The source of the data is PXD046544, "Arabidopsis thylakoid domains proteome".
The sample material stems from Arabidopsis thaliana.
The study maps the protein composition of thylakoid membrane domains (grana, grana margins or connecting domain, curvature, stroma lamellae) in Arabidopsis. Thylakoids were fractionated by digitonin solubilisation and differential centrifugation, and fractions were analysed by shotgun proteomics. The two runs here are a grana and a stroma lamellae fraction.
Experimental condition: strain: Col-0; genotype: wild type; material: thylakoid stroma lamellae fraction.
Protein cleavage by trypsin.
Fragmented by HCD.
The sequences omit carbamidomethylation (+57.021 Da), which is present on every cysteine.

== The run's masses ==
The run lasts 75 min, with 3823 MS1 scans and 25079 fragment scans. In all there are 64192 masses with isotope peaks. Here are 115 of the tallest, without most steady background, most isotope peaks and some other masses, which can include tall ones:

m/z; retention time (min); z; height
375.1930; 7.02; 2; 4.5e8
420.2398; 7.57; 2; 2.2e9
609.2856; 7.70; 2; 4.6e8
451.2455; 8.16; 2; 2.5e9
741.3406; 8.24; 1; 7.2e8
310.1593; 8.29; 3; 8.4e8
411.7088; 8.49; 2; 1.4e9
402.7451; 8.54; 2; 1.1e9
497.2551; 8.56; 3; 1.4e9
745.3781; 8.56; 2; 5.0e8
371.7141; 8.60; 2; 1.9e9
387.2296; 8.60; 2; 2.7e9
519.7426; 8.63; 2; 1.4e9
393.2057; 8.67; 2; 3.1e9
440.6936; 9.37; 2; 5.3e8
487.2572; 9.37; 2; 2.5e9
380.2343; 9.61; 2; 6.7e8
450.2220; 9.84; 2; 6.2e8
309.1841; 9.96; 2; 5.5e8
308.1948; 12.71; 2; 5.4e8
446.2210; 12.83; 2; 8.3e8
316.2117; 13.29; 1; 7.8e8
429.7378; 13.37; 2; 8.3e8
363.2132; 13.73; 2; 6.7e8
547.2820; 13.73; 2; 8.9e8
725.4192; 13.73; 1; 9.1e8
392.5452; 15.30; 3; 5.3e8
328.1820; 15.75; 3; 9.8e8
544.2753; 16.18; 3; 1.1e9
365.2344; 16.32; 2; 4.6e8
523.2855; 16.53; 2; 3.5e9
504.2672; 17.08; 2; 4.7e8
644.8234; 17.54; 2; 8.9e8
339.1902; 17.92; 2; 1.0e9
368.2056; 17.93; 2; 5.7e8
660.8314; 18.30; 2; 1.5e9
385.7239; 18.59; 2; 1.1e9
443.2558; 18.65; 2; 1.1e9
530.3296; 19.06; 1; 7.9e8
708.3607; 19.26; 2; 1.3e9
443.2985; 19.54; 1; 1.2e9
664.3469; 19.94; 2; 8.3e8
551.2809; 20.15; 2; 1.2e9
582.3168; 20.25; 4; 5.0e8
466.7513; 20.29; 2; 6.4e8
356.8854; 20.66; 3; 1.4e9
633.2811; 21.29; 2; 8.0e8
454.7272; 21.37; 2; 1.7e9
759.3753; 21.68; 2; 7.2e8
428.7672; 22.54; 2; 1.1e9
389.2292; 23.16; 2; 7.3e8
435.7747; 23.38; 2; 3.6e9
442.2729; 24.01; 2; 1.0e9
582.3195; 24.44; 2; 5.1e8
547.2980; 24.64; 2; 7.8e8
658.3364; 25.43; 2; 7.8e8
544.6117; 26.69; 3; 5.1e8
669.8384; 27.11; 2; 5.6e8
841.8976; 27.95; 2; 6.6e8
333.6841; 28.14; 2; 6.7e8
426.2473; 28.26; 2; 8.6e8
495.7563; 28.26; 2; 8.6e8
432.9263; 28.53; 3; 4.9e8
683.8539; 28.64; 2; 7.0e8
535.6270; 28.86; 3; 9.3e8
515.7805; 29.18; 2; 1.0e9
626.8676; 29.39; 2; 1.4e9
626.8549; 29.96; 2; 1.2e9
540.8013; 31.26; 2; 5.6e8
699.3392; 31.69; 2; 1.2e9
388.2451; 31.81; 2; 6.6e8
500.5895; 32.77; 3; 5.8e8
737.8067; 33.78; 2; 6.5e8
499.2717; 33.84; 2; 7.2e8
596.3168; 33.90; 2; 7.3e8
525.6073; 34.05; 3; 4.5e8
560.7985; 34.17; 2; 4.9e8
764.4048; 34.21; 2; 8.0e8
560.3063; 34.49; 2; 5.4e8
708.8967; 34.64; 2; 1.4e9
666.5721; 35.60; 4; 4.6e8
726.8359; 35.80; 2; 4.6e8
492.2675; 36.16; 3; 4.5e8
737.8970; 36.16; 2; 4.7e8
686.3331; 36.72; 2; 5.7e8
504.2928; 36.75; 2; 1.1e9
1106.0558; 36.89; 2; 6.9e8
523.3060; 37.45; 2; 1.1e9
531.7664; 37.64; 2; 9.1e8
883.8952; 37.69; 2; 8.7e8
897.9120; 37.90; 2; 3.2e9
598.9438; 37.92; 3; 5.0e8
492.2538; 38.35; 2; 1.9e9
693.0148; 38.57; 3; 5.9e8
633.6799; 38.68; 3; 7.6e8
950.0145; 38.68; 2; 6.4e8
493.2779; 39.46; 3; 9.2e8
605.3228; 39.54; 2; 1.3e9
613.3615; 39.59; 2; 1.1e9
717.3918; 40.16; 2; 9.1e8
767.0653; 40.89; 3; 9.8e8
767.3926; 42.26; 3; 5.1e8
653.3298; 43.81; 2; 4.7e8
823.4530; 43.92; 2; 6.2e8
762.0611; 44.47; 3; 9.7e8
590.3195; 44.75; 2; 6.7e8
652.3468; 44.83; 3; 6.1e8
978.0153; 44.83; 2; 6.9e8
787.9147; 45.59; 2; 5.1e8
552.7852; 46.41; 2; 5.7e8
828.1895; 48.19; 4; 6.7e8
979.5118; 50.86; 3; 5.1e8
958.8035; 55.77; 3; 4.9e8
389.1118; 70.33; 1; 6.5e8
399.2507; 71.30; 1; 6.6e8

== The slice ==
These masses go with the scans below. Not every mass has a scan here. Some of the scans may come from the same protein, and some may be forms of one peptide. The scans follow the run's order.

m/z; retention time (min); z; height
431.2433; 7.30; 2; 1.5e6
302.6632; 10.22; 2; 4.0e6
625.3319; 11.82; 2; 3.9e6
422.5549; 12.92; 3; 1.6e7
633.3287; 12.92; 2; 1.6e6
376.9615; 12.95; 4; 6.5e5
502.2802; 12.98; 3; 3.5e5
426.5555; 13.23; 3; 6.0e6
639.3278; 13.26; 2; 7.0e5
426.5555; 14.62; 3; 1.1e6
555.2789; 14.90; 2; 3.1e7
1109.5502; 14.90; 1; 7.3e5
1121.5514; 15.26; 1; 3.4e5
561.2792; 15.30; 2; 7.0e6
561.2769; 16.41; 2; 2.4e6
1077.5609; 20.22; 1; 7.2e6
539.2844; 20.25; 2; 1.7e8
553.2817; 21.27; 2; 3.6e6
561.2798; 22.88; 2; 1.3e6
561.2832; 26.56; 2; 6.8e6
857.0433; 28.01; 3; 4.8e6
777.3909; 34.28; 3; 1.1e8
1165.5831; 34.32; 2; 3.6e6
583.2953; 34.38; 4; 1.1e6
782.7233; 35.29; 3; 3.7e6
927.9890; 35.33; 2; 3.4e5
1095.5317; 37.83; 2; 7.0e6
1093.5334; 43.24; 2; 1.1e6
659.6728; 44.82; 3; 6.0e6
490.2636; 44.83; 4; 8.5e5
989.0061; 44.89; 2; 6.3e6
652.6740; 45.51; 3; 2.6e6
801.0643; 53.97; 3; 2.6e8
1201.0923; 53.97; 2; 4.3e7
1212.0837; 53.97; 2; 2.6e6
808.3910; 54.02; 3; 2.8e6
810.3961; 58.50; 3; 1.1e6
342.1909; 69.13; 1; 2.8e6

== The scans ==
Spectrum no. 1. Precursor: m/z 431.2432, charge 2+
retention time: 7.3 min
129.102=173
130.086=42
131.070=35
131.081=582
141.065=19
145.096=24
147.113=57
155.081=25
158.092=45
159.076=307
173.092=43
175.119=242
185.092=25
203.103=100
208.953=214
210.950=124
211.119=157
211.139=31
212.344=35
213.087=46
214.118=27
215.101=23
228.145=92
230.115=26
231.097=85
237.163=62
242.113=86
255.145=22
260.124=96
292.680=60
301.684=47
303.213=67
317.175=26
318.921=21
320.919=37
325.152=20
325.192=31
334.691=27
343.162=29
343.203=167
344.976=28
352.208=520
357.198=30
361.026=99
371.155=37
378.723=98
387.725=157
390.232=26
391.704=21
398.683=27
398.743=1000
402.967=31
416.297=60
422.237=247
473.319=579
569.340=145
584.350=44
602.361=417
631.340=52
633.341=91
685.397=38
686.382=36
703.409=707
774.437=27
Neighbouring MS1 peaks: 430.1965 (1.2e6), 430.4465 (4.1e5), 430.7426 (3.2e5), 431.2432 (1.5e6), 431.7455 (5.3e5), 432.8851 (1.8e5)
Top hit: SATEGLKR - 99%
From: ATP synthase subunit beta, chloroplastic (atpB, P19366)
Peak labels: 703.409 y6, 131.081 a2, 473.319 y4, 352.208 y6²⁺, 602.361 y5, 159.076 b2, 422.237 prec-H2O²⁺, 175.119 y1, 343.203 y6-H2O²⁺, 387.725 y7²⁺, 203.103 internal TE-CO, 378.723 y7-H2O²⁺, 260.124 b3, 242.113 b3-H2O, 231.097 internal TE, 303.213 y2, 237.163 y4²⁺, 292.680 y5-H2O²⁺, 416.297 y3, 301.684 y5²⁺, 213.087 internal TE-H2O, 158.092 y1-NH3, 584.350 y5-H2O, 173.092 internal AT, 685.397 y6-H2O, 371.155 b4-H2O, 686.382 y6-NH3, 155.081 internal AT-H2O, 145.096 internal AT-CO, 141.065 b2-H2O

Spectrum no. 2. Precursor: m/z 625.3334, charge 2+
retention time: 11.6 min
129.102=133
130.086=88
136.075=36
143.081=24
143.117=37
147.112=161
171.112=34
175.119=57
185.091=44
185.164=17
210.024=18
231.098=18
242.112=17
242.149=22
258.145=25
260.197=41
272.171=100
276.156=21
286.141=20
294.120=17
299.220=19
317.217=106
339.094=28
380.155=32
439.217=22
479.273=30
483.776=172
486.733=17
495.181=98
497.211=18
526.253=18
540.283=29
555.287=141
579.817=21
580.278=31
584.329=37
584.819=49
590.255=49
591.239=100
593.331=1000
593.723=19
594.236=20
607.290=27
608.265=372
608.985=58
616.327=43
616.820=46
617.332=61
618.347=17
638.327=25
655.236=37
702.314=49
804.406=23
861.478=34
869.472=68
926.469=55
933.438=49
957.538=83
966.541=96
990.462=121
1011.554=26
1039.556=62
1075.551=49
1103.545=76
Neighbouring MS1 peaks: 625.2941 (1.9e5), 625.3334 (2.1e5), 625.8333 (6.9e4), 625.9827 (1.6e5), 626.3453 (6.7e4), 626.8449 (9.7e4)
Top hit: RAVAM[+15.9949]SATEGLK - 65%; else another sequence or form - 35%
From: ATP synthase subunit beta, chloroplastic (atpB, P19366), if the peptide is right
Peak labels: 593.331 prec-CH4SO²⁺, 147.112 y1, 129.102 y1-H2O, 990.462 b10, 317.217 y3, 130.086 y1-NH3, 1103.545 b11, 1039.556 b11-CH4SO, 926.469 b10-CH4SO, 933.438 b9, 1075.551 y11-H2O, 616.820 prec-NH3²⁺, 616.327 prec-H2O²⁺, 260.197 y2, 804.406 b8, 299.220 a3, 486.733 b10-H2O²⁺, 618.347 y6

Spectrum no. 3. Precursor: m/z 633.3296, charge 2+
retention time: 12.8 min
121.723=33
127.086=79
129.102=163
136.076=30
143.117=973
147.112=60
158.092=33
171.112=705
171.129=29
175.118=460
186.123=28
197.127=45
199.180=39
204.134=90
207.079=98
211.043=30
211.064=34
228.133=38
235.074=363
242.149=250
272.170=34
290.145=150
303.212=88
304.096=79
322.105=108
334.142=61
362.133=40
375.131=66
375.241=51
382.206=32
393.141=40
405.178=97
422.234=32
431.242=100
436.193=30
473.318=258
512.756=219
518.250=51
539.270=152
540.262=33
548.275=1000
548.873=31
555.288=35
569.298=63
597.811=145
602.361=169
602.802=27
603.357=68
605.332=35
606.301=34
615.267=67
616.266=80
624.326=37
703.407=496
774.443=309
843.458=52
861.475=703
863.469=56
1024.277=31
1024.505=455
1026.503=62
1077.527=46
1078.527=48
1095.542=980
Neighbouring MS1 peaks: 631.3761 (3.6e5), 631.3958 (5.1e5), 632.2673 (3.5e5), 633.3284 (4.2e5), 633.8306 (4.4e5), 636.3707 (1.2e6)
Against scan 1, the neutral mass is about 404.17 Da heavier. Recurring here: that scan's y1, y2, y4, y5 and y6.
Top hit: AVAM[+31.9898]SATEGLKR - 90%
From: ATP synthase subunit beta, chloroplastic (atpB, P19366)
Peak labels: 548.275 y10²⁺, 1095.542 y10, 143.117 a2, 171.112 b2, 861.475 y8, 703.407 y6, 175.118 y1, 1024.505 y9, 235.074 internal AM[+31.9898], 774.443 y7, 473.318 y4, 242.149 b3, 512.756 y9²⁺, 602.361 y5, 539.270 y10-H2O²⁺, 597.811 y11²⁺, 322.105 internal AM[+31.9898]S, 431.242 y8²⁺, 207.079 internal AM[+31.9898]-CO, 405.178 b4, 303.212 y2, 304.096 internal AM[+31.9898]S-H2O, 334.142 internal VAM[+31.9898], 843.458 y8-H2O, 1078.527 y10-H2O iso1, 1077.527 y10-H2O, 393.141 internal AM[+31.9898]SA, 624.326 prec-H2O²⁺, 158.092 y1-NH3, 422.234 y8-H2O²⁺

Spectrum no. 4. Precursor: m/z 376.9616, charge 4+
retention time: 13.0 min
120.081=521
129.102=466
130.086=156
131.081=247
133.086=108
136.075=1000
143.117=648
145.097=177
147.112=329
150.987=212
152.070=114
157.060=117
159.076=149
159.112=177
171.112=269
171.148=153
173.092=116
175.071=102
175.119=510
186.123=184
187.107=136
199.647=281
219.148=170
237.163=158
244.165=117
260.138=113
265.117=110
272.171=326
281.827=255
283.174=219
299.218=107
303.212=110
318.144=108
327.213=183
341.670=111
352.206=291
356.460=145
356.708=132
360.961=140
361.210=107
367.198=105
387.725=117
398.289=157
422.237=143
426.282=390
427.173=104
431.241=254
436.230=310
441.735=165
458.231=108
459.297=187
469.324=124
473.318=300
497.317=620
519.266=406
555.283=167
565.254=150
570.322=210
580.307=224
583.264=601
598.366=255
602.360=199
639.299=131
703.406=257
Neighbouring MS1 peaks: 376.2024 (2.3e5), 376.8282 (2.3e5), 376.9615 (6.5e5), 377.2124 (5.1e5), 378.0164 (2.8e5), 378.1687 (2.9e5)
Relative to scan 1, the neutral mass is about 643.35 Da heavier. Shared peaks include scan 1's y1, y2, y4, y4²⁺, y5, y6, y6²⁺ and y7²⁺.
Top hit: VRAVAM[+15.9949]SATEGLKR - 99%
From: ATP synthase subunit beta, chloroplastic (atpB, P19366)
Peak labels: 497.317 b5, 120.081 b2-NH3²⁺, 175.119 y1, 426.282 b4, 473.318 y4, 352.206 y6²⁺, 703.406 y6, 431.241 y8²⁺, 602.360 y5, 327.213 b3, 237.163 y4²⁺, 398.289 y3-H2O, 422.237 y8-H2O²⁺, 360.961 prec-CH4SO⁴⁺, 469.324 a5, 387.725 y7²⁺, 303.212 y2, 318.144 internal VAM[+15.9949], 361.210 prec-CH4SO⁴⁺ iso1, 299.218 a3

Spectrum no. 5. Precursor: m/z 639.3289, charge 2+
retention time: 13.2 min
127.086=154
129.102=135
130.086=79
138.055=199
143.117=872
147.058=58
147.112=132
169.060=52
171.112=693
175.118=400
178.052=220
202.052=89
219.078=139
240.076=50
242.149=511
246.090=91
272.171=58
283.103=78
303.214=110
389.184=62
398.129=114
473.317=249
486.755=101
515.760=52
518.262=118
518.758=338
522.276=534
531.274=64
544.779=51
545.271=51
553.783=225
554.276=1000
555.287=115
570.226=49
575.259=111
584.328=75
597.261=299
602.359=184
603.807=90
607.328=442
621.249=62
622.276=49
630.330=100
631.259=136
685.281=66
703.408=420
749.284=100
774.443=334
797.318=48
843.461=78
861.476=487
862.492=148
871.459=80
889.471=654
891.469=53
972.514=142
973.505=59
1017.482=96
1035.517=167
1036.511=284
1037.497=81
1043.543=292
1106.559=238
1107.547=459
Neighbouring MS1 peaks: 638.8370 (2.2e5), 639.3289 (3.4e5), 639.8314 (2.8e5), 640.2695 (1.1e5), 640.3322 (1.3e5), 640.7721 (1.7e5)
Compared with scan 4, the neutral mass is about 227.17 Da lighter. Recurring here: that scan's y1, y2, y4, y5 and y6.
Top hit: AVAM[+15.9949]S[+27.9949]ATEGLKR - 90%
From: ATP synthase subunit beta, chloroplastic (atpB, P19366)
Peak labels: 554.276 y10²⁺, 143.117 a2, 171.112 b2, 889.471 y8, 522.276 y10-CH4SO²⁺, 242.149 b3, 1107.547 y10, 607.328 prec-CH4SO²⁺, 703.408 y6, 175.118 y1, 518.758 y9²⁺, 774.443 y7, 1043.543 y10-CH4SO, 1036.511 y9, 473.317 y4, 602.359 y5, 972.514 y9-CH4SO, 219.078 internal AM[+15.9949], 303.214 y2, 486.755 y9-CH4SO²⁺, 630.330 prec-H2O²⁺, 603.807 y11²⁺, 871.459 y8-H2O, 389.184 b4, 545.271 y10-H2O²⁺

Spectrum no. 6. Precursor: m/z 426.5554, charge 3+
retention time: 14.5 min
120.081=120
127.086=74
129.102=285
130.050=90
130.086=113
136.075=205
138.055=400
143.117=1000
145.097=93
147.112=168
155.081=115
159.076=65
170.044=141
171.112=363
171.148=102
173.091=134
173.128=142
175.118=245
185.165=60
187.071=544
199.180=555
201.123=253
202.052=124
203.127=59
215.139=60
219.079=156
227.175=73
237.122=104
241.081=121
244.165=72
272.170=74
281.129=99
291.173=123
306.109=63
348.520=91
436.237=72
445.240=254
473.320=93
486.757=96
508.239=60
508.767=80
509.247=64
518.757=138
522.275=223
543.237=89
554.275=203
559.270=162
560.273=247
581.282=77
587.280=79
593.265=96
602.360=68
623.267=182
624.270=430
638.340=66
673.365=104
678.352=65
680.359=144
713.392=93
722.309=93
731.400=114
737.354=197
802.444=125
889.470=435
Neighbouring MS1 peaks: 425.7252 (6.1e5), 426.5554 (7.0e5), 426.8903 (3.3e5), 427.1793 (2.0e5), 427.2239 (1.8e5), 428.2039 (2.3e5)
Same neutral mass as scan 5, at another charge. A modification may sit on another residue here, which would move the fragments between the two sites. The peaks in common include scan 5's b2, y1, y4, y5, y8, y9²⁺ and y10²⁺.
Top hit: AVAM[+15.9949]SAT[+27.9949]EGLKR - 90%
From: ATP synthase subunit beta, chloroplastic (atpB, P19366)
Peak labels: 143.117 a2, 889.470 y8, 171.112 b2, 445.240 y8²⁺, 175.118 y1, 522.275 y10-CH4SO²⁺, 554.275 y10²⁺, 518.757 y9²⁺, 802.444 y7, 731.400 y6, 486.757 y9-CH4SO²⁺, 713.392 y6-H2O, 473.320 y4, 436.237 y8-H2O²⁺, 602.360 y5, 306.109 internal AM[+15.9949]S

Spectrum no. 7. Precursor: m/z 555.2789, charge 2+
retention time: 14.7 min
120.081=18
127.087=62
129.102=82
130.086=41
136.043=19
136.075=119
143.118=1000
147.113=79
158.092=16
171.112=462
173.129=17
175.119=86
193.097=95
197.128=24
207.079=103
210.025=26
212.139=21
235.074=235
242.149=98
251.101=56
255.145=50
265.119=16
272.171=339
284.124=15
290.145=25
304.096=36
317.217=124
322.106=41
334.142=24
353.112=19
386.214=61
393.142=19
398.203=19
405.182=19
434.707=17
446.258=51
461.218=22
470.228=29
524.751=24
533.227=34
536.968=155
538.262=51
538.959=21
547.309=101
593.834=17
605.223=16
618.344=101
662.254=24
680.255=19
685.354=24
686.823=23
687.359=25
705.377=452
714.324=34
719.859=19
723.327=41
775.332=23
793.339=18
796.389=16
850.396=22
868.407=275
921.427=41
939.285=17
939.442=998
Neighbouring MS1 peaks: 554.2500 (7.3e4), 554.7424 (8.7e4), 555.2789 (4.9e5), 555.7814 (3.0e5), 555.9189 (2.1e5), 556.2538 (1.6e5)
Relative to scan 3, this peptide measures about 156.10 Da lighter. Recurring here: scan 3's b2, b3 and b4. Moved by the same mass: scan 3's y2 to 147.113 (y1 here), y4 to 317.217 (y3 here), y5 to 446.258 (y4 here), y6 to 547.309 (y5 here), y7 to 618.344 (y6 here).
Top hit: AVAM[+31.9898]SATEGLK - 90%
From: ATP synthase subunit beta, chloroplastic (atpB, P19366)
Peak labels: 143.118 a2, 939.442 y9, 171.112 b2, 705.377 y7, 868.407 y8, 235.074 internal AM[+31.9898], 317.217 y3, 207.079 internal AM[+31.9898]-CO, 618.344 y6, 547.309 y5, 242.149 b3, 129.102 y1-H2O, 147.113 y1, 446.258 y4, 130.086 y1-NH3, 322.106 internal AM[+31.9898]S, 921.427 y9-H2O, 304.096 internal AM[+31.9898]S-H2O, 470.228 y9²⁺, 334.142 internal VAM[+31.9898], 775.332 b8-H2O, 461.218 y9-H2O²⁺, 850.396 y8-H2O, 393.142 internal AM[+31.9898]SA, 405.182 b4, 793.339 b8, 434.707 y8²⁺

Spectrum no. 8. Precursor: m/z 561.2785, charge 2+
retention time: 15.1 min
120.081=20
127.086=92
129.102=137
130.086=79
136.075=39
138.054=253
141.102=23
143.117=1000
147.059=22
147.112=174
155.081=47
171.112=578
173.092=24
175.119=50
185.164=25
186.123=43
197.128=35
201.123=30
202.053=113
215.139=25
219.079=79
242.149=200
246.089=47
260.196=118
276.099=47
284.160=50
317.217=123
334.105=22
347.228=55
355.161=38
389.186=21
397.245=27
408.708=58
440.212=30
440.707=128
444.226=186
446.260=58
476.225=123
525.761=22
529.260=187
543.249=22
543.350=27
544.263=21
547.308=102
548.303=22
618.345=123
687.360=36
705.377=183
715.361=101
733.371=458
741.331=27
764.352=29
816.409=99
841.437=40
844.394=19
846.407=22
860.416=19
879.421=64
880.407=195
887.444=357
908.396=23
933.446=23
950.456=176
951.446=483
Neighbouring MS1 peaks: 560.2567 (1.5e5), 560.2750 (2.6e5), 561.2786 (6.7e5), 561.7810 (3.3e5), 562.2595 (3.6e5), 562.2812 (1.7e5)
Compared with scan 5, this peptide measures about 156.10 Da lighter. Shared peaks include scan 5's b2, b3 and b4. Shifted by that mass: that scan's y2 to 147.112 (y1 here), y4 to 317.217 (y3 here), y5 to 446.260 (y4 here), y6 to 547.308 (y5 here), y7 to 618.345 (y6 here).
Top hit: AVAM[+15.9949]S[+27.9949]ATEGLK - 90%
From: ATP synthase subunit beta, chloroplastic (atpB, P19366)
Peak labels: 143.117 a2, 171.112 b2, 951.446 y9, 733.371 y7, 887.444 y9-CH4SO, 242.149 b3, 880.407 y8, 444.226 y9-CH4SO²⁺, 147.112 y1, 129.102 y1-H2O, 440.707 y8²⁺, 317.217 y3, 476.225 y9²⁺, 618.345 y6, 260.196 y2, 547.308 y5, 715.361 y7-H2O, 816.409 y8-CH4SO, 130.086 y1-NH3, 219.079 internal AM[+15.9949], 446.260 y4, 408.708 y8-CH4SO²⁺, 155.081 internal AT-H2O, 440.212 b5-CH4SO, 173.092 internal AT, 525.761 y10²⁺, 334.105 internal AM[+15.9949]S[+27.9949], 389.186 b4

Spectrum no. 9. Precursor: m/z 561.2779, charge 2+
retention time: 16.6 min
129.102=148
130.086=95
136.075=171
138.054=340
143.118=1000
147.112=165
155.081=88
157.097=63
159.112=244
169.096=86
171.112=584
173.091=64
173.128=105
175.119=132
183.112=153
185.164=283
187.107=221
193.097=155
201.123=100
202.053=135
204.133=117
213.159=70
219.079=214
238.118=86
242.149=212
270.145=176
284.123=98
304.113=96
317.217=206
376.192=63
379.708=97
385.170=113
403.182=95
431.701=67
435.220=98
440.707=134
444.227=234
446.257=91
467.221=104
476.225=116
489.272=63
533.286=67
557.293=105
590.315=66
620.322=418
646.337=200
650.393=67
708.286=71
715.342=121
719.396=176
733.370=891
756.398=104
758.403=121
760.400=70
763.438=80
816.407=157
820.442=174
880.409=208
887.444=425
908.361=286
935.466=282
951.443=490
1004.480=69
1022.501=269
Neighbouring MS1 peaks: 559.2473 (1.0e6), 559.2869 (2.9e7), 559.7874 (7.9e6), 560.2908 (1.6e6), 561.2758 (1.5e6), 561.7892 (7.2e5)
Same precursor as scan 8. A modification may sit on another residue here, which would move the fragments between the two sites. The peaks in common include scan 8's b3, y1, y3, y4, y7, y8, y8²⁺ and y9.
Top hit: AVAM[+15.9949]SAT[+27.9949]EGLK - 70%; else AVAM[+15.9949]S[+27.9949]ATEGLK - 20%
Same sequence; the site is what is uncertain.
From: ATP synthase subunit beta, chloroplastic (atpB, P19366)
Peak labels for the first candidate: 143.118 a2, 733.370 y7, 171.112 b2, 951.443 y9, 887.444 y9-CH4SO, 242.149 b3, 880.409 y8, 317.217 y3, 646.337 y6, 147.112 y1, 816.407 y8-CH4SO, 129.102 y1-H2O, 440.707 y8²⁺, 557.293 y5-H2O, 467.221 y9-H2O²⁺, 130.086 y1-NH3, 446.257 y4, 431.701 y8-H2O²⁺

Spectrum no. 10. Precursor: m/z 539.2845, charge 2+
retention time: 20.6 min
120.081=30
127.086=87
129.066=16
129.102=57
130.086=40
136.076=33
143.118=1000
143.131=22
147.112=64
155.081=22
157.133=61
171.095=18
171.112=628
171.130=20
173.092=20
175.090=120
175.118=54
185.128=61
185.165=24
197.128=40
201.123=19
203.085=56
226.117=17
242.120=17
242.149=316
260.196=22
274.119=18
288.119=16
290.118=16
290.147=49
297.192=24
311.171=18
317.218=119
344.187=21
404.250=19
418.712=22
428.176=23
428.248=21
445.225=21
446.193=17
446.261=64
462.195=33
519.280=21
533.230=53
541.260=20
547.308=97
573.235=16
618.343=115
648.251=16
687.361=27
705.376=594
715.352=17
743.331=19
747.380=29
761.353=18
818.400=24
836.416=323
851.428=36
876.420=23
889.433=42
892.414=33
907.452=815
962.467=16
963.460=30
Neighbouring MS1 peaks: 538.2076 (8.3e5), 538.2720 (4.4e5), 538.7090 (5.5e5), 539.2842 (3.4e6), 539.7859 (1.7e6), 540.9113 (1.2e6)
Compared with scan 7, the neutral mass is about 31.99 Da lighter. The peaks in common include that scan's b2, b3, y1, y3, y4, y5, y6 and y7. Shifted by that mass, divided by the ion's charge: that scan's b8 to 761.353, y8 to 836.416, y8²⁺ to 418.712, y9 to 907.452.
Top hit: AVAMSATEGLK - 99%
From: ATP synthase subunit beta, chloroplastic (atpB, P19366)
Peak labels: 143.118 a2, 907.452 y9, 171.112 b2, 705.376 y7, 836.416 y8, 242.149 b3, 175.090 internal AM-CO, 317.218 y3, 618.343 y6, 547.308 y5, 147.112 y1, 446.261 y4, 129.102 y1-H2O, 203.085 internal AM, 130.086 y1-NH3, 687.361 y7-H2O, 818.400 y8-H2O, 418.712 y8²⁺, 155.081 internal AT-H2O, 260.196 y2, 428.248 y4-H2O, 445.225 y9-H2O²⁺, 344.187 y7-H2O²⁺, 173.092 internal AT, 743.331 b8-H2O, 761.353 b8, 288.119 internal TEG, 290.118 internal AMS

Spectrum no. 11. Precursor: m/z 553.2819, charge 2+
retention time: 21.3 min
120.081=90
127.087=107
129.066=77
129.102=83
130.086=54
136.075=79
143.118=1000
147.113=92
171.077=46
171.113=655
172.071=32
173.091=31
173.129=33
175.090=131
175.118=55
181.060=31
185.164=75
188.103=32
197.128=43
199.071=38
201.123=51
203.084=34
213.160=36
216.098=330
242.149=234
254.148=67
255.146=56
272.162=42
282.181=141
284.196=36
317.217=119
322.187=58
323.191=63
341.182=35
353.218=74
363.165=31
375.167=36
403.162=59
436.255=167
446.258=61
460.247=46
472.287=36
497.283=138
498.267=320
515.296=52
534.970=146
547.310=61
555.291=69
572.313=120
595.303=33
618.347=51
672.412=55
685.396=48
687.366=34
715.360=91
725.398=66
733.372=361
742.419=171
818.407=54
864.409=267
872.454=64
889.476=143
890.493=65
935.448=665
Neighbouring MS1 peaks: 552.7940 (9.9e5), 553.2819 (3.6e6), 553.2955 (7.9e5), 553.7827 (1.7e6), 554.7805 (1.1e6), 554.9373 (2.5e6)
Against scan 8, the neutral mass is about 15.99 Da lighter. Shared peaks include that scan's b2, b3, y1, y3, y4, y5, y6 and y7. Moved by the same mass: that scan's y8 to 864.409, y9 to 935.448.
Top hit: AVAMS[+27.9949]ATEGLK - 90%
From: ATP synthase subunit beta, chloroplastic (atpB, P19366)
Peak labels: 143.118 a2, 935.448 y9, 171.113 b2, 733.372 y7, 864.409 y8, 242.149 b3, 175.090 internal AM-CO, 317.217 y3, 147.113 y1, 715.360 y7-H2O, 129.102 y1-H2O, 446.258 y4, 547.310 y5, 130.086 y1-NH3, 618.347 y6, 203.084 internal AM, 173.091 internal AT

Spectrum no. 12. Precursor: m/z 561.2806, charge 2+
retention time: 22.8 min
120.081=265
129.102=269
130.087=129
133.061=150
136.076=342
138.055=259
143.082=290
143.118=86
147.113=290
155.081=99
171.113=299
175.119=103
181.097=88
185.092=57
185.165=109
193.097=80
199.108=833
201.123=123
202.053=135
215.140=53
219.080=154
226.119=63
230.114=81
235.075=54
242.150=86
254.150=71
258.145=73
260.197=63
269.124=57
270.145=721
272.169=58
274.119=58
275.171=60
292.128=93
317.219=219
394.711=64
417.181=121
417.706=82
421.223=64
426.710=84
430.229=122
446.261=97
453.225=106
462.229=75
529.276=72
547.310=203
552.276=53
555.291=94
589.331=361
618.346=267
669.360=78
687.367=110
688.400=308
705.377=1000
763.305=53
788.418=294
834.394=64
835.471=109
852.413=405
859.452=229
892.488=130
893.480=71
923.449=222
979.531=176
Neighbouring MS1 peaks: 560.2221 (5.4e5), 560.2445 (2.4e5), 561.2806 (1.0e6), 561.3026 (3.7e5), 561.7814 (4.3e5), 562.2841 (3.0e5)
The same precursor as scan 8, but 8 min later. A modification may sit on another residue here, which would move the fragments between the two sites. Recurring here: scan 8's y1, y2, y3, y4, y5 and y6.
Top hit: [+27.9949]-AVAM[+15.9949]SATEGLK - 85%; else another sequence or form - 15%
From: ATP synthase subunit beta, chloroplastic (atpB, P19366)
Peak labels: 705.377 y7, 199.108 b2, 270.145 b3, 852.413 y8, 171.113 a2, 788.418 y8-CH4SO, 147.113 y1, 129.102 y1-H2O, 618.346 y6, 859.452 y9-CH4SO, 923.449 y9, 317.219 y3, 547.310 y5, 219.080 internal AM[+15.9949], 130.087 y1-NH3, 430.229 y9-CH4SO²⁺, 417.181 b4, 687.367 y7-H2O, 453.225 y9-H2O²⁺, 446.261 y4, 181.097 b2-H2O, 242.150 a3, 426.710 y8²⁺, 417.706 y8-H2O²⁺, 462.229 y9²⁺, 529.276 prec-CH4SO²⁺, 394.711 y8-CH4SO²⁺, 260.197 y2, 235.075 internal M[+15.9949]S, 552.276 prec-H2O²⁺

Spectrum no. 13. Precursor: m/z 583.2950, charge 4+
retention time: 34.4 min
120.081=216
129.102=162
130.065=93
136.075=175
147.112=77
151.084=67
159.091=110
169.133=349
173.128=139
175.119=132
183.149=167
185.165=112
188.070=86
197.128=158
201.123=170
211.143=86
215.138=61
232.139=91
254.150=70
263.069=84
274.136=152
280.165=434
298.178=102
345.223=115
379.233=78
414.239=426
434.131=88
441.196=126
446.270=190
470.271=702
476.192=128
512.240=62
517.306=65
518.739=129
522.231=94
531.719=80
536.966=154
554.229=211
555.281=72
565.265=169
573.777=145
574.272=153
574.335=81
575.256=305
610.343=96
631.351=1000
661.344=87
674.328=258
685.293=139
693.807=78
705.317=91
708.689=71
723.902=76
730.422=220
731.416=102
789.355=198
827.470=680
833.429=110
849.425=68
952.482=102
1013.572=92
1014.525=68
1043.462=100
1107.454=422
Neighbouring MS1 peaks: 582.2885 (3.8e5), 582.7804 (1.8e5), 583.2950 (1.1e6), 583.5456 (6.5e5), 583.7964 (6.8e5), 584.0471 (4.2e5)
Top hit: RGM[+15.9949]DVVDM[+15.9949]GNPLSVPVGGATLGR - 99%
From: ATP synthase subunit beta, chloroplastic (atpB, P19366)
Peak labels: 631.351 y7, 827.470 y9, 280.165 internal PLS-H2O, 414.239 y9²⁺, 1107.454 b10, 169.133 internal VP-CO, 575.256 b5, 674.328 b6, 730.422 y8, 554.229 b10²⁺, 789.355 b7, 446.270 y4, 201.123 internal LS, 183.149 internal PL-CO, 197.128 internal VP, 173.128 internal LS-CO, 175.119 y1, 476.192 b4, 345.223 y3, 298.178 internal PLS, 1013.572 y11, 232.139 y2, 434.131 internal DM[+15.9949]GN, 211.143 internal PL, 263.069 internal M[+15.9949]D, 574.335 y6, 693.807 b13-H2O²⁺, 254.150 internal PVG, 517.306 y5, 215.138 internal TL

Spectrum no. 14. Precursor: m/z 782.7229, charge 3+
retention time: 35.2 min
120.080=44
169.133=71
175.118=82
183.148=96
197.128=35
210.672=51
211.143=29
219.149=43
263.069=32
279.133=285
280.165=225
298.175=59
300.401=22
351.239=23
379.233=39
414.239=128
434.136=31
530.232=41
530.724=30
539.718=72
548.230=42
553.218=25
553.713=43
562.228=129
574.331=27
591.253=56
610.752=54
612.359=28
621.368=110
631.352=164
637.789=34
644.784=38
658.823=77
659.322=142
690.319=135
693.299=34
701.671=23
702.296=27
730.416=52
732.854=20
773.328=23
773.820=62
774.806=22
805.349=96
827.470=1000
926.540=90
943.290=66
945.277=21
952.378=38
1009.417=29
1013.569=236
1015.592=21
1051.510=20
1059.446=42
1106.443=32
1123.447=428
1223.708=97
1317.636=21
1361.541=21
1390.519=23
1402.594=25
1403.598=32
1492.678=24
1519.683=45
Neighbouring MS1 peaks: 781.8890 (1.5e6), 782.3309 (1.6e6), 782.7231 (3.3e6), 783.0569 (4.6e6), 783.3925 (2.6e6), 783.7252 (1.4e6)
Relative to scan 13, this peptide measures about 16.00 Da heavier. The peaks in common include that scan's y1, y6, y7, y8, y9, y9²⁺ and y11. Shifted by that mass, divided by the ion's charge: that scan's b5 to 591.253, b6 to 690.319, b7 to 805.349, b10 to 1123.447, b10²⁺ to 562.228.
Top hit: RGM[+31.9898]DVVDM[+15.9949]GNPLSVPVGGATLGR - 85%; else another sequence or form - 15%
From: ATP synthase subunit beta, chloroplastic (atpB, P19366)
Peak labels: 827.470 y9, 1123.447 b10, 1013.569 y11, 280.165 internal PLS-H2O, 631.352 y7, 690.319 b6, 562.228 b10²⁺, 414.239 y9²⁺, 1223.708 y13, 805.349 b7, 183.148 internal PL-CO, 926.540 y10, 175.118 y1, 169.133 internal VP-CO, 298.175 internal PLS, 591.253 b5, 610.752 b11²⁺, 730.416 y8, 1519.683 b14, 553.713 b10-NH3²⁺, 1059.446 b10-CH4SO, 952.378 b8, 197.128 internal VP, 263.069 internal DM[+15.9949], 1403.598 b13-NH3, 434.136 internal DM[+15.9949]GN, 211.143 internal PL, 612.359 y13²⁺, 574.331 y6, 702.296 b13-NH3²⁺, 553.218 b10-H2O²⁺, 1402.594 b13-H2O

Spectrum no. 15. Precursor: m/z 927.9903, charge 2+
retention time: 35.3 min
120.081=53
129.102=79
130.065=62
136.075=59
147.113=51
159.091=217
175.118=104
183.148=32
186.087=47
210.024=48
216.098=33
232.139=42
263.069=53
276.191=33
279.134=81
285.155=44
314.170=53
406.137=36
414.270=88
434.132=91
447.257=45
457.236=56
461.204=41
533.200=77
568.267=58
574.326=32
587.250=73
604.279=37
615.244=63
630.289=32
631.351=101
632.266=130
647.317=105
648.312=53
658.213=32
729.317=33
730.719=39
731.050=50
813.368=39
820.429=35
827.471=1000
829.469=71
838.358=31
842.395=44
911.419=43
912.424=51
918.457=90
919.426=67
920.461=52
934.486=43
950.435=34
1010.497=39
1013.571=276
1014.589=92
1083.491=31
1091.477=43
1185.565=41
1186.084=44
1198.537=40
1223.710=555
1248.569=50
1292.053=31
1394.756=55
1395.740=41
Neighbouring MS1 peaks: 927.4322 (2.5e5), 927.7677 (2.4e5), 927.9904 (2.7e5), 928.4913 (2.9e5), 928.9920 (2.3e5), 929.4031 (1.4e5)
Against scan 13, the neutral mass is about 475.18 Da lighter. Recurring here: that scan's y1, y2, y6, y7, y9 and y11. Moved by the same mass: that scan's b7 to 314.170 (b3 here), b10 to 632.266 (b6 here).
Top hit: VVDM[+15.9949]GNPLSVPVGGATLGR - 99%
From: ATP synthase subunit beta, chloroplastic (atpB, P19366)
Peak labels: 827.471 y9, 1223.710 y13, 1013.571 y11, 632.266 b6, 175.118 y1, 631.351 y7, 434.132 internal DM[+15.9949]GN, 615.244 b6-NH3, 568.267 b6-CH4SO, 1394.756 y15, 263.069 internal DM[+15.9949], 314.170 b3, 912.424 b9-NH3, 186.087 internal GGA, 285.155 internal VGGA, 842.395 b8, 911.419 b9-H2O, 232.139 y2, 461.204 b4, 1010.497 b10-H2O, 729.317 b7, 574.326 y6

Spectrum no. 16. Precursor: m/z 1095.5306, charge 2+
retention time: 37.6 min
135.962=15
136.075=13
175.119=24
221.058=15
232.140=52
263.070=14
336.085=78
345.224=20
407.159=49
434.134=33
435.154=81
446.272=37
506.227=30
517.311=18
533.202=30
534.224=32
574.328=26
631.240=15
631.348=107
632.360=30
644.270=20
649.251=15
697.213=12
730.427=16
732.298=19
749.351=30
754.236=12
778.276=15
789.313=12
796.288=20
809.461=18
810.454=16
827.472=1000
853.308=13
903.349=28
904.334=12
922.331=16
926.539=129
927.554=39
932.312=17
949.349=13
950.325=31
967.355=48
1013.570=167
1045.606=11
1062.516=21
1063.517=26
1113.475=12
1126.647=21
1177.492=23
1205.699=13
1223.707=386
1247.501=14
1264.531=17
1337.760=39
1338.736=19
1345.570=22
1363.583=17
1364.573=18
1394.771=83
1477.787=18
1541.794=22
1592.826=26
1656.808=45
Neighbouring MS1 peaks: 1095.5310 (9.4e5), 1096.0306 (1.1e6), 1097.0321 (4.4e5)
Compared with scan 14, this peptide measures about 156.10 Da lighter. Shared peaks include that scan's y1, y6, y7, y8, y9, y10, y11 and y13. Moved by the same mass: scan 14's b5 to 435.154 (b4 here), b6 to 534.224 (b5 here), b7 to 649.251 (b6 here), b8 to 796.288 (b7 here), b10 to 967.355 (b9 here).
Top hit: GM[+31.9898]DVVDM[+15.9949]GNPLSVPVGGATLGR - 90%
From: ATP synthase subunit beta, chloroplastic (atpB, P19366)
Peak labels: 827.472 y9, 1223.707 y13, 1013.570 y11, 926.539 y10, 631.348 y7, 1394.771 y15, 435.154 b4, 336.085 b3, 232.140 y2, 407.159 a4, 967.355 b9, 1656.808 y17, 1337.760 y14, 446.272 y4, 434.134 internal DM[+15.9949]GN, 534.224 b5, 950.325 b9-NH3, 506.227 a5, 903.349 b9-CH4SO, 574.328 y6, 1592.826 y17-CH4SO, 175.119 y1, 1177.492 b11, 1345.570 b13-H2O, 1541.794 y16, 1126.647 y12, 796.288 b7, 345.224 y3, 517.311 y5, 809.461 y9-H2O, 1264.531 b12, 1363.583 b13, 810.454 y9-NH3, 730.427 y8, 631.240 b6-H2O, 221.058 b2, 778.276 b7-H2O, 649.251 b6, 263.070 internal DM[+15.9949], 1247.501 b12-NH3, 853.308 b8, 1205.699 y13-H2O, 949.349 b9-H2O

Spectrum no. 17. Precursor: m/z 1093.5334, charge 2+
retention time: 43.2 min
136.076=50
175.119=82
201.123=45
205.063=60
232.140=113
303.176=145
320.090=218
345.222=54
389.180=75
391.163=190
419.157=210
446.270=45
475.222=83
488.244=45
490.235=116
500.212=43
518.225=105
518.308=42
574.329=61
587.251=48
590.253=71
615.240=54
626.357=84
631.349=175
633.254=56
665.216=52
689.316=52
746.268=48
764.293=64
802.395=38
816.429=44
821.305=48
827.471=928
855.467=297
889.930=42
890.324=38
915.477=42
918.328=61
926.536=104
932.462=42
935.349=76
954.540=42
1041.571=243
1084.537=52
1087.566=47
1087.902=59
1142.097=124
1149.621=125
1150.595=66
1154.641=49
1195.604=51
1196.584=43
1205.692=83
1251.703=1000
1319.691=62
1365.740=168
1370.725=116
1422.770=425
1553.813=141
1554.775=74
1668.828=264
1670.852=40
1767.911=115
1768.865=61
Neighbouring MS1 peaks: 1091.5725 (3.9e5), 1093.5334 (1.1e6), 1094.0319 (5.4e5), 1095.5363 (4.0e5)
Compared with scan 16, this peptide measures about 3.99 Da lighter. Recurring here: scan 16's y1, y2, y3, y4, y6, y7, y9 and y10.
Top hit: GM[+15.9949]DVVDMGNPLS[+27.9949]VPVGGATLGR - 90%
From: ATP synthase subunit beta, chloroplastic (atpB, P19366)
Peak labels: 1251.703 y13, 827.471 y9, 1422.770 y15, 1668.828 y17, 1041.571 y11, 320.090 b3, 419.157 b4, 391.163 a4, 631.349 y7, 1365.740 y14, 1553.813 y16, 490.235 a5, 1767.911 y18, 232.140 y2, 518.225 b5, 926.536 y10, 626.357 y13²⁺, 175.119 y1, 935.349 b9, 764.293 b7, 918.328 b9-NH3, 574.329 y6, 205.063 b2, 633.254 b6, 615.240 b6-H2O, 345.222 y3, 1084.537 prec-H2O²⁺, 1154.641 y12, 821.305 b8, 446.270 y4, 500.212 b5-H2O

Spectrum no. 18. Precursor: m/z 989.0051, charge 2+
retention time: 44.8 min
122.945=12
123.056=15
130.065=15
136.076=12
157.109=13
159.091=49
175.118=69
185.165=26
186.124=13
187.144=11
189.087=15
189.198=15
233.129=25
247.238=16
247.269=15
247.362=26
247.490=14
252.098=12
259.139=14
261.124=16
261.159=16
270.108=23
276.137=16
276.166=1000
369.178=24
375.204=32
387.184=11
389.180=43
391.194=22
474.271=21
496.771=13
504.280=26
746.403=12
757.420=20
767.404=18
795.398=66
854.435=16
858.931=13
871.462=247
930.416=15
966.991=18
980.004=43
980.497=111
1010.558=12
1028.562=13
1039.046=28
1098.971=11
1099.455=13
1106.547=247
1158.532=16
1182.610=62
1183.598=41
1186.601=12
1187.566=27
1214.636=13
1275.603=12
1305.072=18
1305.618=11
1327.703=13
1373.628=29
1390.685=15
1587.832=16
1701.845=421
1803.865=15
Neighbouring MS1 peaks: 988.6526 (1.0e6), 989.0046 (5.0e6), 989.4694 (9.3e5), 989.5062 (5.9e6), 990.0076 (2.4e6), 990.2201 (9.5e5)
Top hit: IFNVLGEPVDNLGPVDTR and a sodium ion in place of a proton (+21.982 Da), position not fixed by the fragments - 90%
From: ATP synthase subunit beta, chloroplastic (atpB, P19366)
Peak labels: 276.166 y2, 1701.845 b16, 1106.547 b10, 871.462 y8, 980.497 prec-NH3²⁺, 175.118 y1, 795.398 b7, 1182.610 y11, 980.004 prec-H2O²⁺, 375.204 b3, 1373.628 y13-NH3, 369.178 internal GPVD, 391.194 y3, 474.271 b4, 757.420 y7, 767.404 a7, 854.435 y8-NH3, 261.159 b2, 1390.685 b13, 259.139 y2-NH3, 157.109 y1-H2O, 858.931 y16²⁺

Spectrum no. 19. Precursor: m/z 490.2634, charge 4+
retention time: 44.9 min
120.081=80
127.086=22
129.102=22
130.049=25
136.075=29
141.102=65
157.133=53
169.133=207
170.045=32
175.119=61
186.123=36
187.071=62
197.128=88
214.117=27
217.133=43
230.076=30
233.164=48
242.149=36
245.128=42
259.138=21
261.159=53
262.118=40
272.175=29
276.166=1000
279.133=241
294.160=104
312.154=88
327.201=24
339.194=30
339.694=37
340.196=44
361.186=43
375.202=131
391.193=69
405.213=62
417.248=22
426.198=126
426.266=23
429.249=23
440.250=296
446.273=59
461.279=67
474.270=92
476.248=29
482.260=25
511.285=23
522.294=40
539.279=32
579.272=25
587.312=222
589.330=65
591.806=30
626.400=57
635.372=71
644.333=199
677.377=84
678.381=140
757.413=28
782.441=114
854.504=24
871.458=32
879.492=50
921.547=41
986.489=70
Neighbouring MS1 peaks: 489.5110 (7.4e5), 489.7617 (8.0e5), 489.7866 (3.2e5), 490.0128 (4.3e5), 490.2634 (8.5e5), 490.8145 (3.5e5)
Top hit: IFNVLGEPVDNLGPVDTR as its M+3 isotope - 99%
From: ATP synthase subunit beta, chloroplastic (atpB, P19366)
Peak labels: 276.166 y2, 587.312 y5, 169.133 internal PV-CO, 644.333 y6, 375.202 b3, 426.198 internal PVDN, 294.160 y5²⁺, 474.270 b4, 312.154 internal PVD, 197.128 internal PV, 120.081 immonium F, 986.489 y9, 391.193 y3, 187.071 internal GE, 175.119 y1, 446.273 a4, 261.159 b2, 233.164 a2, 361.186 internal FNV, 262.118 internal FN, 186.123 internal NV-CO, 539.279 internal PVDNL, 871.458 y8, 591.806 y11²⁺, 230.076 internal DN, 757.413 y7, 214.117 internal NV, 327.201 internal NVL, 259.138 y2-NH3

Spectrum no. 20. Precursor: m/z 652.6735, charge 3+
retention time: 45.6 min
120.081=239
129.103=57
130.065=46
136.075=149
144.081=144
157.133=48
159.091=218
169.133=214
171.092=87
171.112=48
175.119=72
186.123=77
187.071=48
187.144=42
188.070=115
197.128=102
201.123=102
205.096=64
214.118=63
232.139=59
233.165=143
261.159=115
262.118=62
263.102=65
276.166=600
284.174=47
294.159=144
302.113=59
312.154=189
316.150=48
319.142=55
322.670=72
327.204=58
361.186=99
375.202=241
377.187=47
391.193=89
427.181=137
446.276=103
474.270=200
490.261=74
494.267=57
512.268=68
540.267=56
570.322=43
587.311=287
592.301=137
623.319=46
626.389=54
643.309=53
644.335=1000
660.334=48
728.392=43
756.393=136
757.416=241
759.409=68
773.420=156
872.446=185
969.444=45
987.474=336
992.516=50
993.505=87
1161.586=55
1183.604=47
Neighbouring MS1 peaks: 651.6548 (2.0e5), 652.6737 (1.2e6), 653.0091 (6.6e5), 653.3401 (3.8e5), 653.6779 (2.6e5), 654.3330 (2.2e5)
Compared with scan 18, this peptide measures about 21.00 Da lighter. The peaks in common include scan 18's b2, b3, b4, y1, y2, y3 and y7.
Top hit: IFNVLGEPVDN[+0.9840]LGPVDTR - 99%
From: ATP synthase subunit beta, chloroplastic (atpB, P19366)
Peak labels: 644.335 y6, 276.166 y2, 987.474 y9, 587.311 y5, 375.202 b3, 757.416 y7, 120.081 immonium F, 169.133 internal PV-CO, 474.270 b4, 312.154 internal PVD, 872.446 y8, 773.420 b7, 294.159 y5²⁺, 233.165 a2, 427.181 internal PVDN[+0.9840], 592.301 y11²⁺, 756.393 b7-NH3, 261.159 b2, 446.276 a4, 197.128 internal PV, 361.186 internal FNV, 391.193 y3, 186.123 internal NV-CO, 490.261 y4, 175.119 y1, 322.670 y6²⁺, 214.118 internal NV, 262.118 internal FN, 327.204 internal NVL, 540.267 internal PVDN[+0.9840]L, 316.150 internal VDT, 171.112 internal LG, 187.071 internal GE, 1183.604 y11

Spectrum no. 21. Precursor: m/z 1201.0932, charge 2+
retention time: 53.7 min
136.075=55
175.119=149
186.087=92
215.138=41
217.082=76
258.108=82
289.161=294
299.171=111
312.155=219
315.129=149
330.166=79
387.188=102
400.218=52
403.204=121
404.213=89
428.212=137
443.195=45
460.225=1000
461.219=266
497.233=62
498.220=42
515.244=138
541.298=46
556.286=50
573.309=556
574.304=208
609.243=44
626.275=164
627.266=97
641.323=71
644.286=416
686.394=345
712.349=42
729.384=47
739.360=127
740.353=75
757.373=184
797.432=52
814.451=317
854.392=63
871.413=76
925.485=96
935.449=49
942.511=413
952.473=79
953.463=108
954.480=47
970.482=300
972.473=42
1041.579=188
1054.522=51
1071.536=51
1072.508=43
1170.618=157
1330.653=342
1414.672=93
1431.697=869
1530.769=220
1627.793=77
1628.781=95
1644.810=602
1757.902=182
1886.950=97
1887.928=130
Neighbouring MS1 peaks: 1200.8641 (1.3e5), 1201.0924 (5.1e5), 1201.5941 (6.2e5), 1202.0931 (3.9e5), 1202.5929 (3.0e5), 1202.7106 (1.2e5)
Top hit: DTLGQEINVTCEVQQLLGNNR - 99%
From: ATP synthase subunit beta, chloroplastic (atpB, P19366)
Peak labels: 460.225 y4, 1431.697 y12, 1644.810 y14, 573.309 y5, 644.286 b6, 942.511 y8, 686.394 y6, 1330.653 y11, 814.451 y7, 970.482 b9, 289.161 y2, 1530.769 y13, 312.155 b3-H2O, 1041.579 y9, 757.373 b7, 1757.902 y15, 626.275 b6-H2O, 1170.618 y10, 315.129 internal GQE, 175.119 y1, 515.244 b5, 428.212 internal LGQE, 739.360 b7-H2O, 403.204 y3, 299.171 internal LGQ, 953.463 b9-NH3, 387.188 b4, 627.266 b6-NH3, 1886.950 y16, 925.485 y8-NH3, 1414.672 y12-NH3, 186.087 internal GQ, 258.108 internal QE, 330.166 b3, 952.473 b9-H2O, 1627.793 y14-NH3, 217.082 b2, 871.413 b8, 740.353 b7-NH3, 854.392 b8-NH3, 497.233 b5-H2O, 400.218 internal TLGQ, 797.432 y7-NH3, 1071.536 b10, 556.286 y5-NH3, 935.449 y16-NH3²⁺, 443.195 y4-NH3, 498.220 b5-NH3, 215.138 internal TL

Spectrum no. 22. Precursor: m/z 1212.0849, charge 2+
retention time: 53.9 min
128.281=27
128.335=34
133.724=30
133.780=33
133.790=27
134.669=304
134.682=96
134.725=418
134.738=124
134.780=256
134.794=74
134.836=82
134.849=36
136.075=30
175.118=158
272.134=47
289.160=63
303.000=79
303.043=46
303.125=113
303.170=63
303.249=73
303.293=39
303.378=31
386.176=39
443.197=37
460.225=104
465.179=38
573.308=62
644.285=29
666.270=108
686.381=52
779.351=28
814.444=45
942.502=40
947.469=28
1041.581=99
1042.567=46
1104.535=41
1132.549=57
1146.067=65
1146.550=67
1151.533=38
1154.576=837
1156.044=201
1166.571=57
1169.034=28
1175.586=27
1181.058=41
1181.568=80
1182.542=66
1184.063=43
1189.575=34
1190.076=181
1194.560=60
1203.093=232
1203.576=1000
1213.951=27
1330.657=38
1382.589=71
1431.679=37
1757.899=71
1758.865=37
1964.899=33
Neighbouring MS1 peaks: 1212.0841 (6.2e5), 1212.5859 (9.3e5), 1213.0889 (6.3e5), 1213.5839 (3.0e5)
Against scan 21, the neutral mass is about 21.98 Da heavier. The peaks in common include scan 21's y5, y6, y7, y8, y9, y11, y12 and y15. Moved by the same mass: scan 21's b6 to 666.270, b7 to 779.351.
Top hit: DTLGQEINVTCEVQQLLGNNR plus a sodium ion in place of a proton (+21.982 Da), site not determined - 90%
From: ATP synthase subunit beta, chloroplastic (atpB, P19366)
Peak labels: 1203.576 prec-NH3²⁺, 1154.576 y20²⁺, 1203.093 prec-H2O²⁺, 175.118 y1, 666.270 b6, 460.225 y4, 1041.581 y9, 1382.589 b12, 1757.899 y15, 1146.067 y20-NH3²⁺, 289.160 y2, 573.308 y5, 686.381 y6, 272.134 y2-NH3, 814.444 y7, 942.502 y8, 386.176 y3-NH3, 1330.657 y11, 443.197 y4-NH3, 1431.679 y12, 779.351 b7

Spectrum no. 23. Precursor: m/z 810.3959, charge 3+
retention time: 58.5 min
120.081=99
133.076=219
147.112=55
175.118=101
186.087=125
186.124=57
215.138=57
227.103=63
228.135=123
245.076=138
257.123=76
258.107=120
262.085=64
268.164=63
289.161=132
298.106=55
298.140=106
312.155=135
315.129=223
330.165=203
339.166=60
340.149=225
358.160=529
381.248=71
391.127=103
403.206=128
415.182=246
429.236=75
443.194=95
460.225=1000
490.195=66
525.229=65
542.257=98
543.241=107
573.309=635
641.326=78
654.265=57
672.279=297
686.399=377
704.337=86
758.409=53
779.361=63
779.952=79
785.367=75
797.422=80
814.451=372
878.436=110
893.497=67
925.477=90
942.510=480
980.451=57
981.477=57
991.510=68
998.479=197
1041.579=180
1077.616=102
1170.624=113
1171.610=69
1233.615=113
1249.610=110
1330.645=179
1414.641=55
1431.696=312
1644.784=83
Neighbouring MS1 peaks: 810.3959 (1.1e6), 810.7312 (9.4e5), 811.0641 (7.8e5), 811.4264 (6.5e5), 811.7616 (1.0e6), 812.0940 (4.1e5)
Compared with scan 21, this peptide measures about 27.99 Da heavier. Shared peaks include scan 21's y5, y6, y7, y8, y9, y10, y11 and y12. Moved by the same mass: scan 21's b2 to 245.076, b3 to 358.160, b4 to 415.182, b5 to 543.241, b6 to 672.279.
Top hit: [+27.9949]-DTLGQEINVTCEVQQLLGNNR - 70%; else DT[+27.9949]LGQEINVTCEVQQLLGNNR - 15%
Same sequence; the site is what is uncertain.
From: ATP synthase subunit beta, chloroplastic (atpB, P19366)
Peak labels for the first candidate: 460.225 y4, 573.309 y5, 358.160 b3, 942.510 y8, 686.399 y6, 814.451 y7, 1431.696 y12, 672.279 b6, 415.182 b4, 340.149 b3-H2O, 315.129 internal GQE, 330.165 a3, 998.479 b9, 1041.579 y9, 1330.645 y11, 245.076 b2, 289.161 y2, 403.206 y3, 186.087 internal GQ, 228.135 internal IN, 258.107 internal QE, 1170.624 y10, 543.241 b5, 391.127 internal TCE, 175.118 y1, 443.194 y4-NH3, 925.477 y8-NH3, 797.422 y7-NH3, 257.123 internal QQ, 785.367 b7, 490.195 internal VTCE, 525.229 b5-H2O, 262.085 internal TC, 215.138 internal TL, 654.265 b6-H2O

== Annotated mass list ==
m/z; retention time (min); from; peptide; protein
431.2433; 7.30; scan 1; SATEGLKR; atpB
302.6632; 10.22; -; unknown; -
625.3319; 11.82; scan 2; RAVAM[+15.9949]SATEGLK (uncertain); atpB, if the peptide is right
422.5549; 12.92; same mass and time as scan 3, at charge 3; AVAM[+31.9898]SATEGLKR; atpB
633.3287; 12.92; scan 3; AVAM[+31.9898]SATEGLKR; atpB
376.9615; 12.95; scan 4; VRAVAM[+15.9949]SATEGLKR; atpB
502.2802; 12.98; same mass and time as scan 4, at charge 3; VRAVAM[+15.9949]SATEGLKR; atpB
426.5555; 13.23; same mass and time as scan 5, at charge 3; AVAM[+15.9949]S[+27.9949]ATEGLKR; atpB
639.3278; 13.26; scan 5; AVAM[+15.9949]S[+27.9949]ATEGLKR; atpB
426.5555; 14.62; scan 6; AVAM[+15.9949]SAT[+27.9949]EGLKR; atpB
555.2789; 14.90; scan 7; AVAM[+31.9898]SATEGLK; atpB
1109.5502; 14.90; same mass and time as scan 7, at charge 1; AVAM[+31.9898]SATEGLK; atpB
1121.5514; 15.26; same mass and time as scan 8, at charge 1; AVAM[+15.9949]S[+27.9949]ATEGLK; atpB
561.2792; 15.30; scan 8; AVAM[+15.9949]S[+27.9949]ATEGLK; atpB
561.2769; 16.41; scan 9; AVAM[+15.9949]SAT[+27.9949]EGLK (site uncertain); atpB
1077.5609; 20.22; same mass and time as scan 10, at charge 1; AVAMSATEGLK; atpB
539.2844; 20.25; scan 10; AVAMSATEGLK; atpB
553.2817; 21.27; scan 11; AVAMS[+27.9949]ATEGLK; atpB
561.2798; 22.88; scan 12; [+27.9949]-AVAM[+15.9949]SATEGLK; atpB
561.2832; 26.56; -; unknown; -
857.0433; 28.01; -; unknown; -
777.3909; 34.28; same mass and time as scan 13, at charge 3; RGM[+15.9949]DVVDM[+15.9949]GNPLSVPVGGATLGR; atpB
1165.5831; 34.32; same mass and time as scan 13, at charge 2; RGM[+15.9949]DVVDM[+15.9949]GNPLSVPVGGATLGR; atpB
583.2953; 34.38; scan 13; RGM[+15.9949]DVVDM[+15.9949]GNPLSVPVGGATLGR; atpB
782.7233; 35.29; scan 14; RGM[+31.9898]DVVDM[+15.9949]GNPLSVPVGGATLGR; atpB
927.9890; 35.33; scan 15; VVDM[+15.9949]GNPLSVPVGGATLGR; atpB
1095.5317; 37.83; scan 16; GM[+31.9898]DVVDM[+15.9949]GNPLSVPVGGATLGR; atpB
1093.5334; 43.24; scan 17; GM[+15.9949]DVVDMGNPLS[+27.9949]VPVGGATLGR; atpB
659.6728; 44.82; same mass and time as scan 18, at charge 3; IFNVLGEPVDNLGPVDTR and a sodium ion in place of a proton (+21.982 Da), position not fixed by the fragments; atpB
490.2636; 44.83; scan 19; IFNVLGEPVDNLGPVDTR as its M+3 isotope; atpB
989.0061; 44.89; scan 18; IFNVLGEPVDNLGPVDTR and a sodium ion in place of a proton (+21.982 Da), position not fixed by the fragments; atpB
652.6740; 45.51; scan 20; IFNVLGEPVDN[+0.9840]LGPVDTR; atpB
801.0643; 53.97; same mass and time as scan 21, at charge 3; DTLGQEINVTCEVQQLLGNNR; atpB
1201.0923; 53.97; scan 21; DTLGQEINVTCEVQQLLGNNR; atpB
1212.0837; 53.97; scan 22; DTLGQEINVTCEVQQLLGNNR plus a sodium ion in place of a proton (+21.982 Da), site not determined; atpB
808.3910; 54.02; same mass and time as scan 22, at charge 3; DTLGQEINVTCEVQQLLGNNR with a sodium ion in place of a proton (+21.982 Da); the site is not settled; atpB
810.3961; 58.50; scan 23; [+27.9949]-DTLGQEINVTCEVQQLLGNNR (site uncertain); atpB
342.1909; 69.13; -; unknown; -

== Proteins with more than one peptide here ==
- Scans 1, 3, 4, 5, 6, 7, 8, 9, 10, 11, 12, 13, 14, 15, 16, 17, 18, 19, 20, 21, 22 and 23: 9 peptides of ATP synthase subunit beta, chloroplastic (atpB, P19366). These scans cover residues 53-127 of its 498 residues. Scan 2 may belong here too.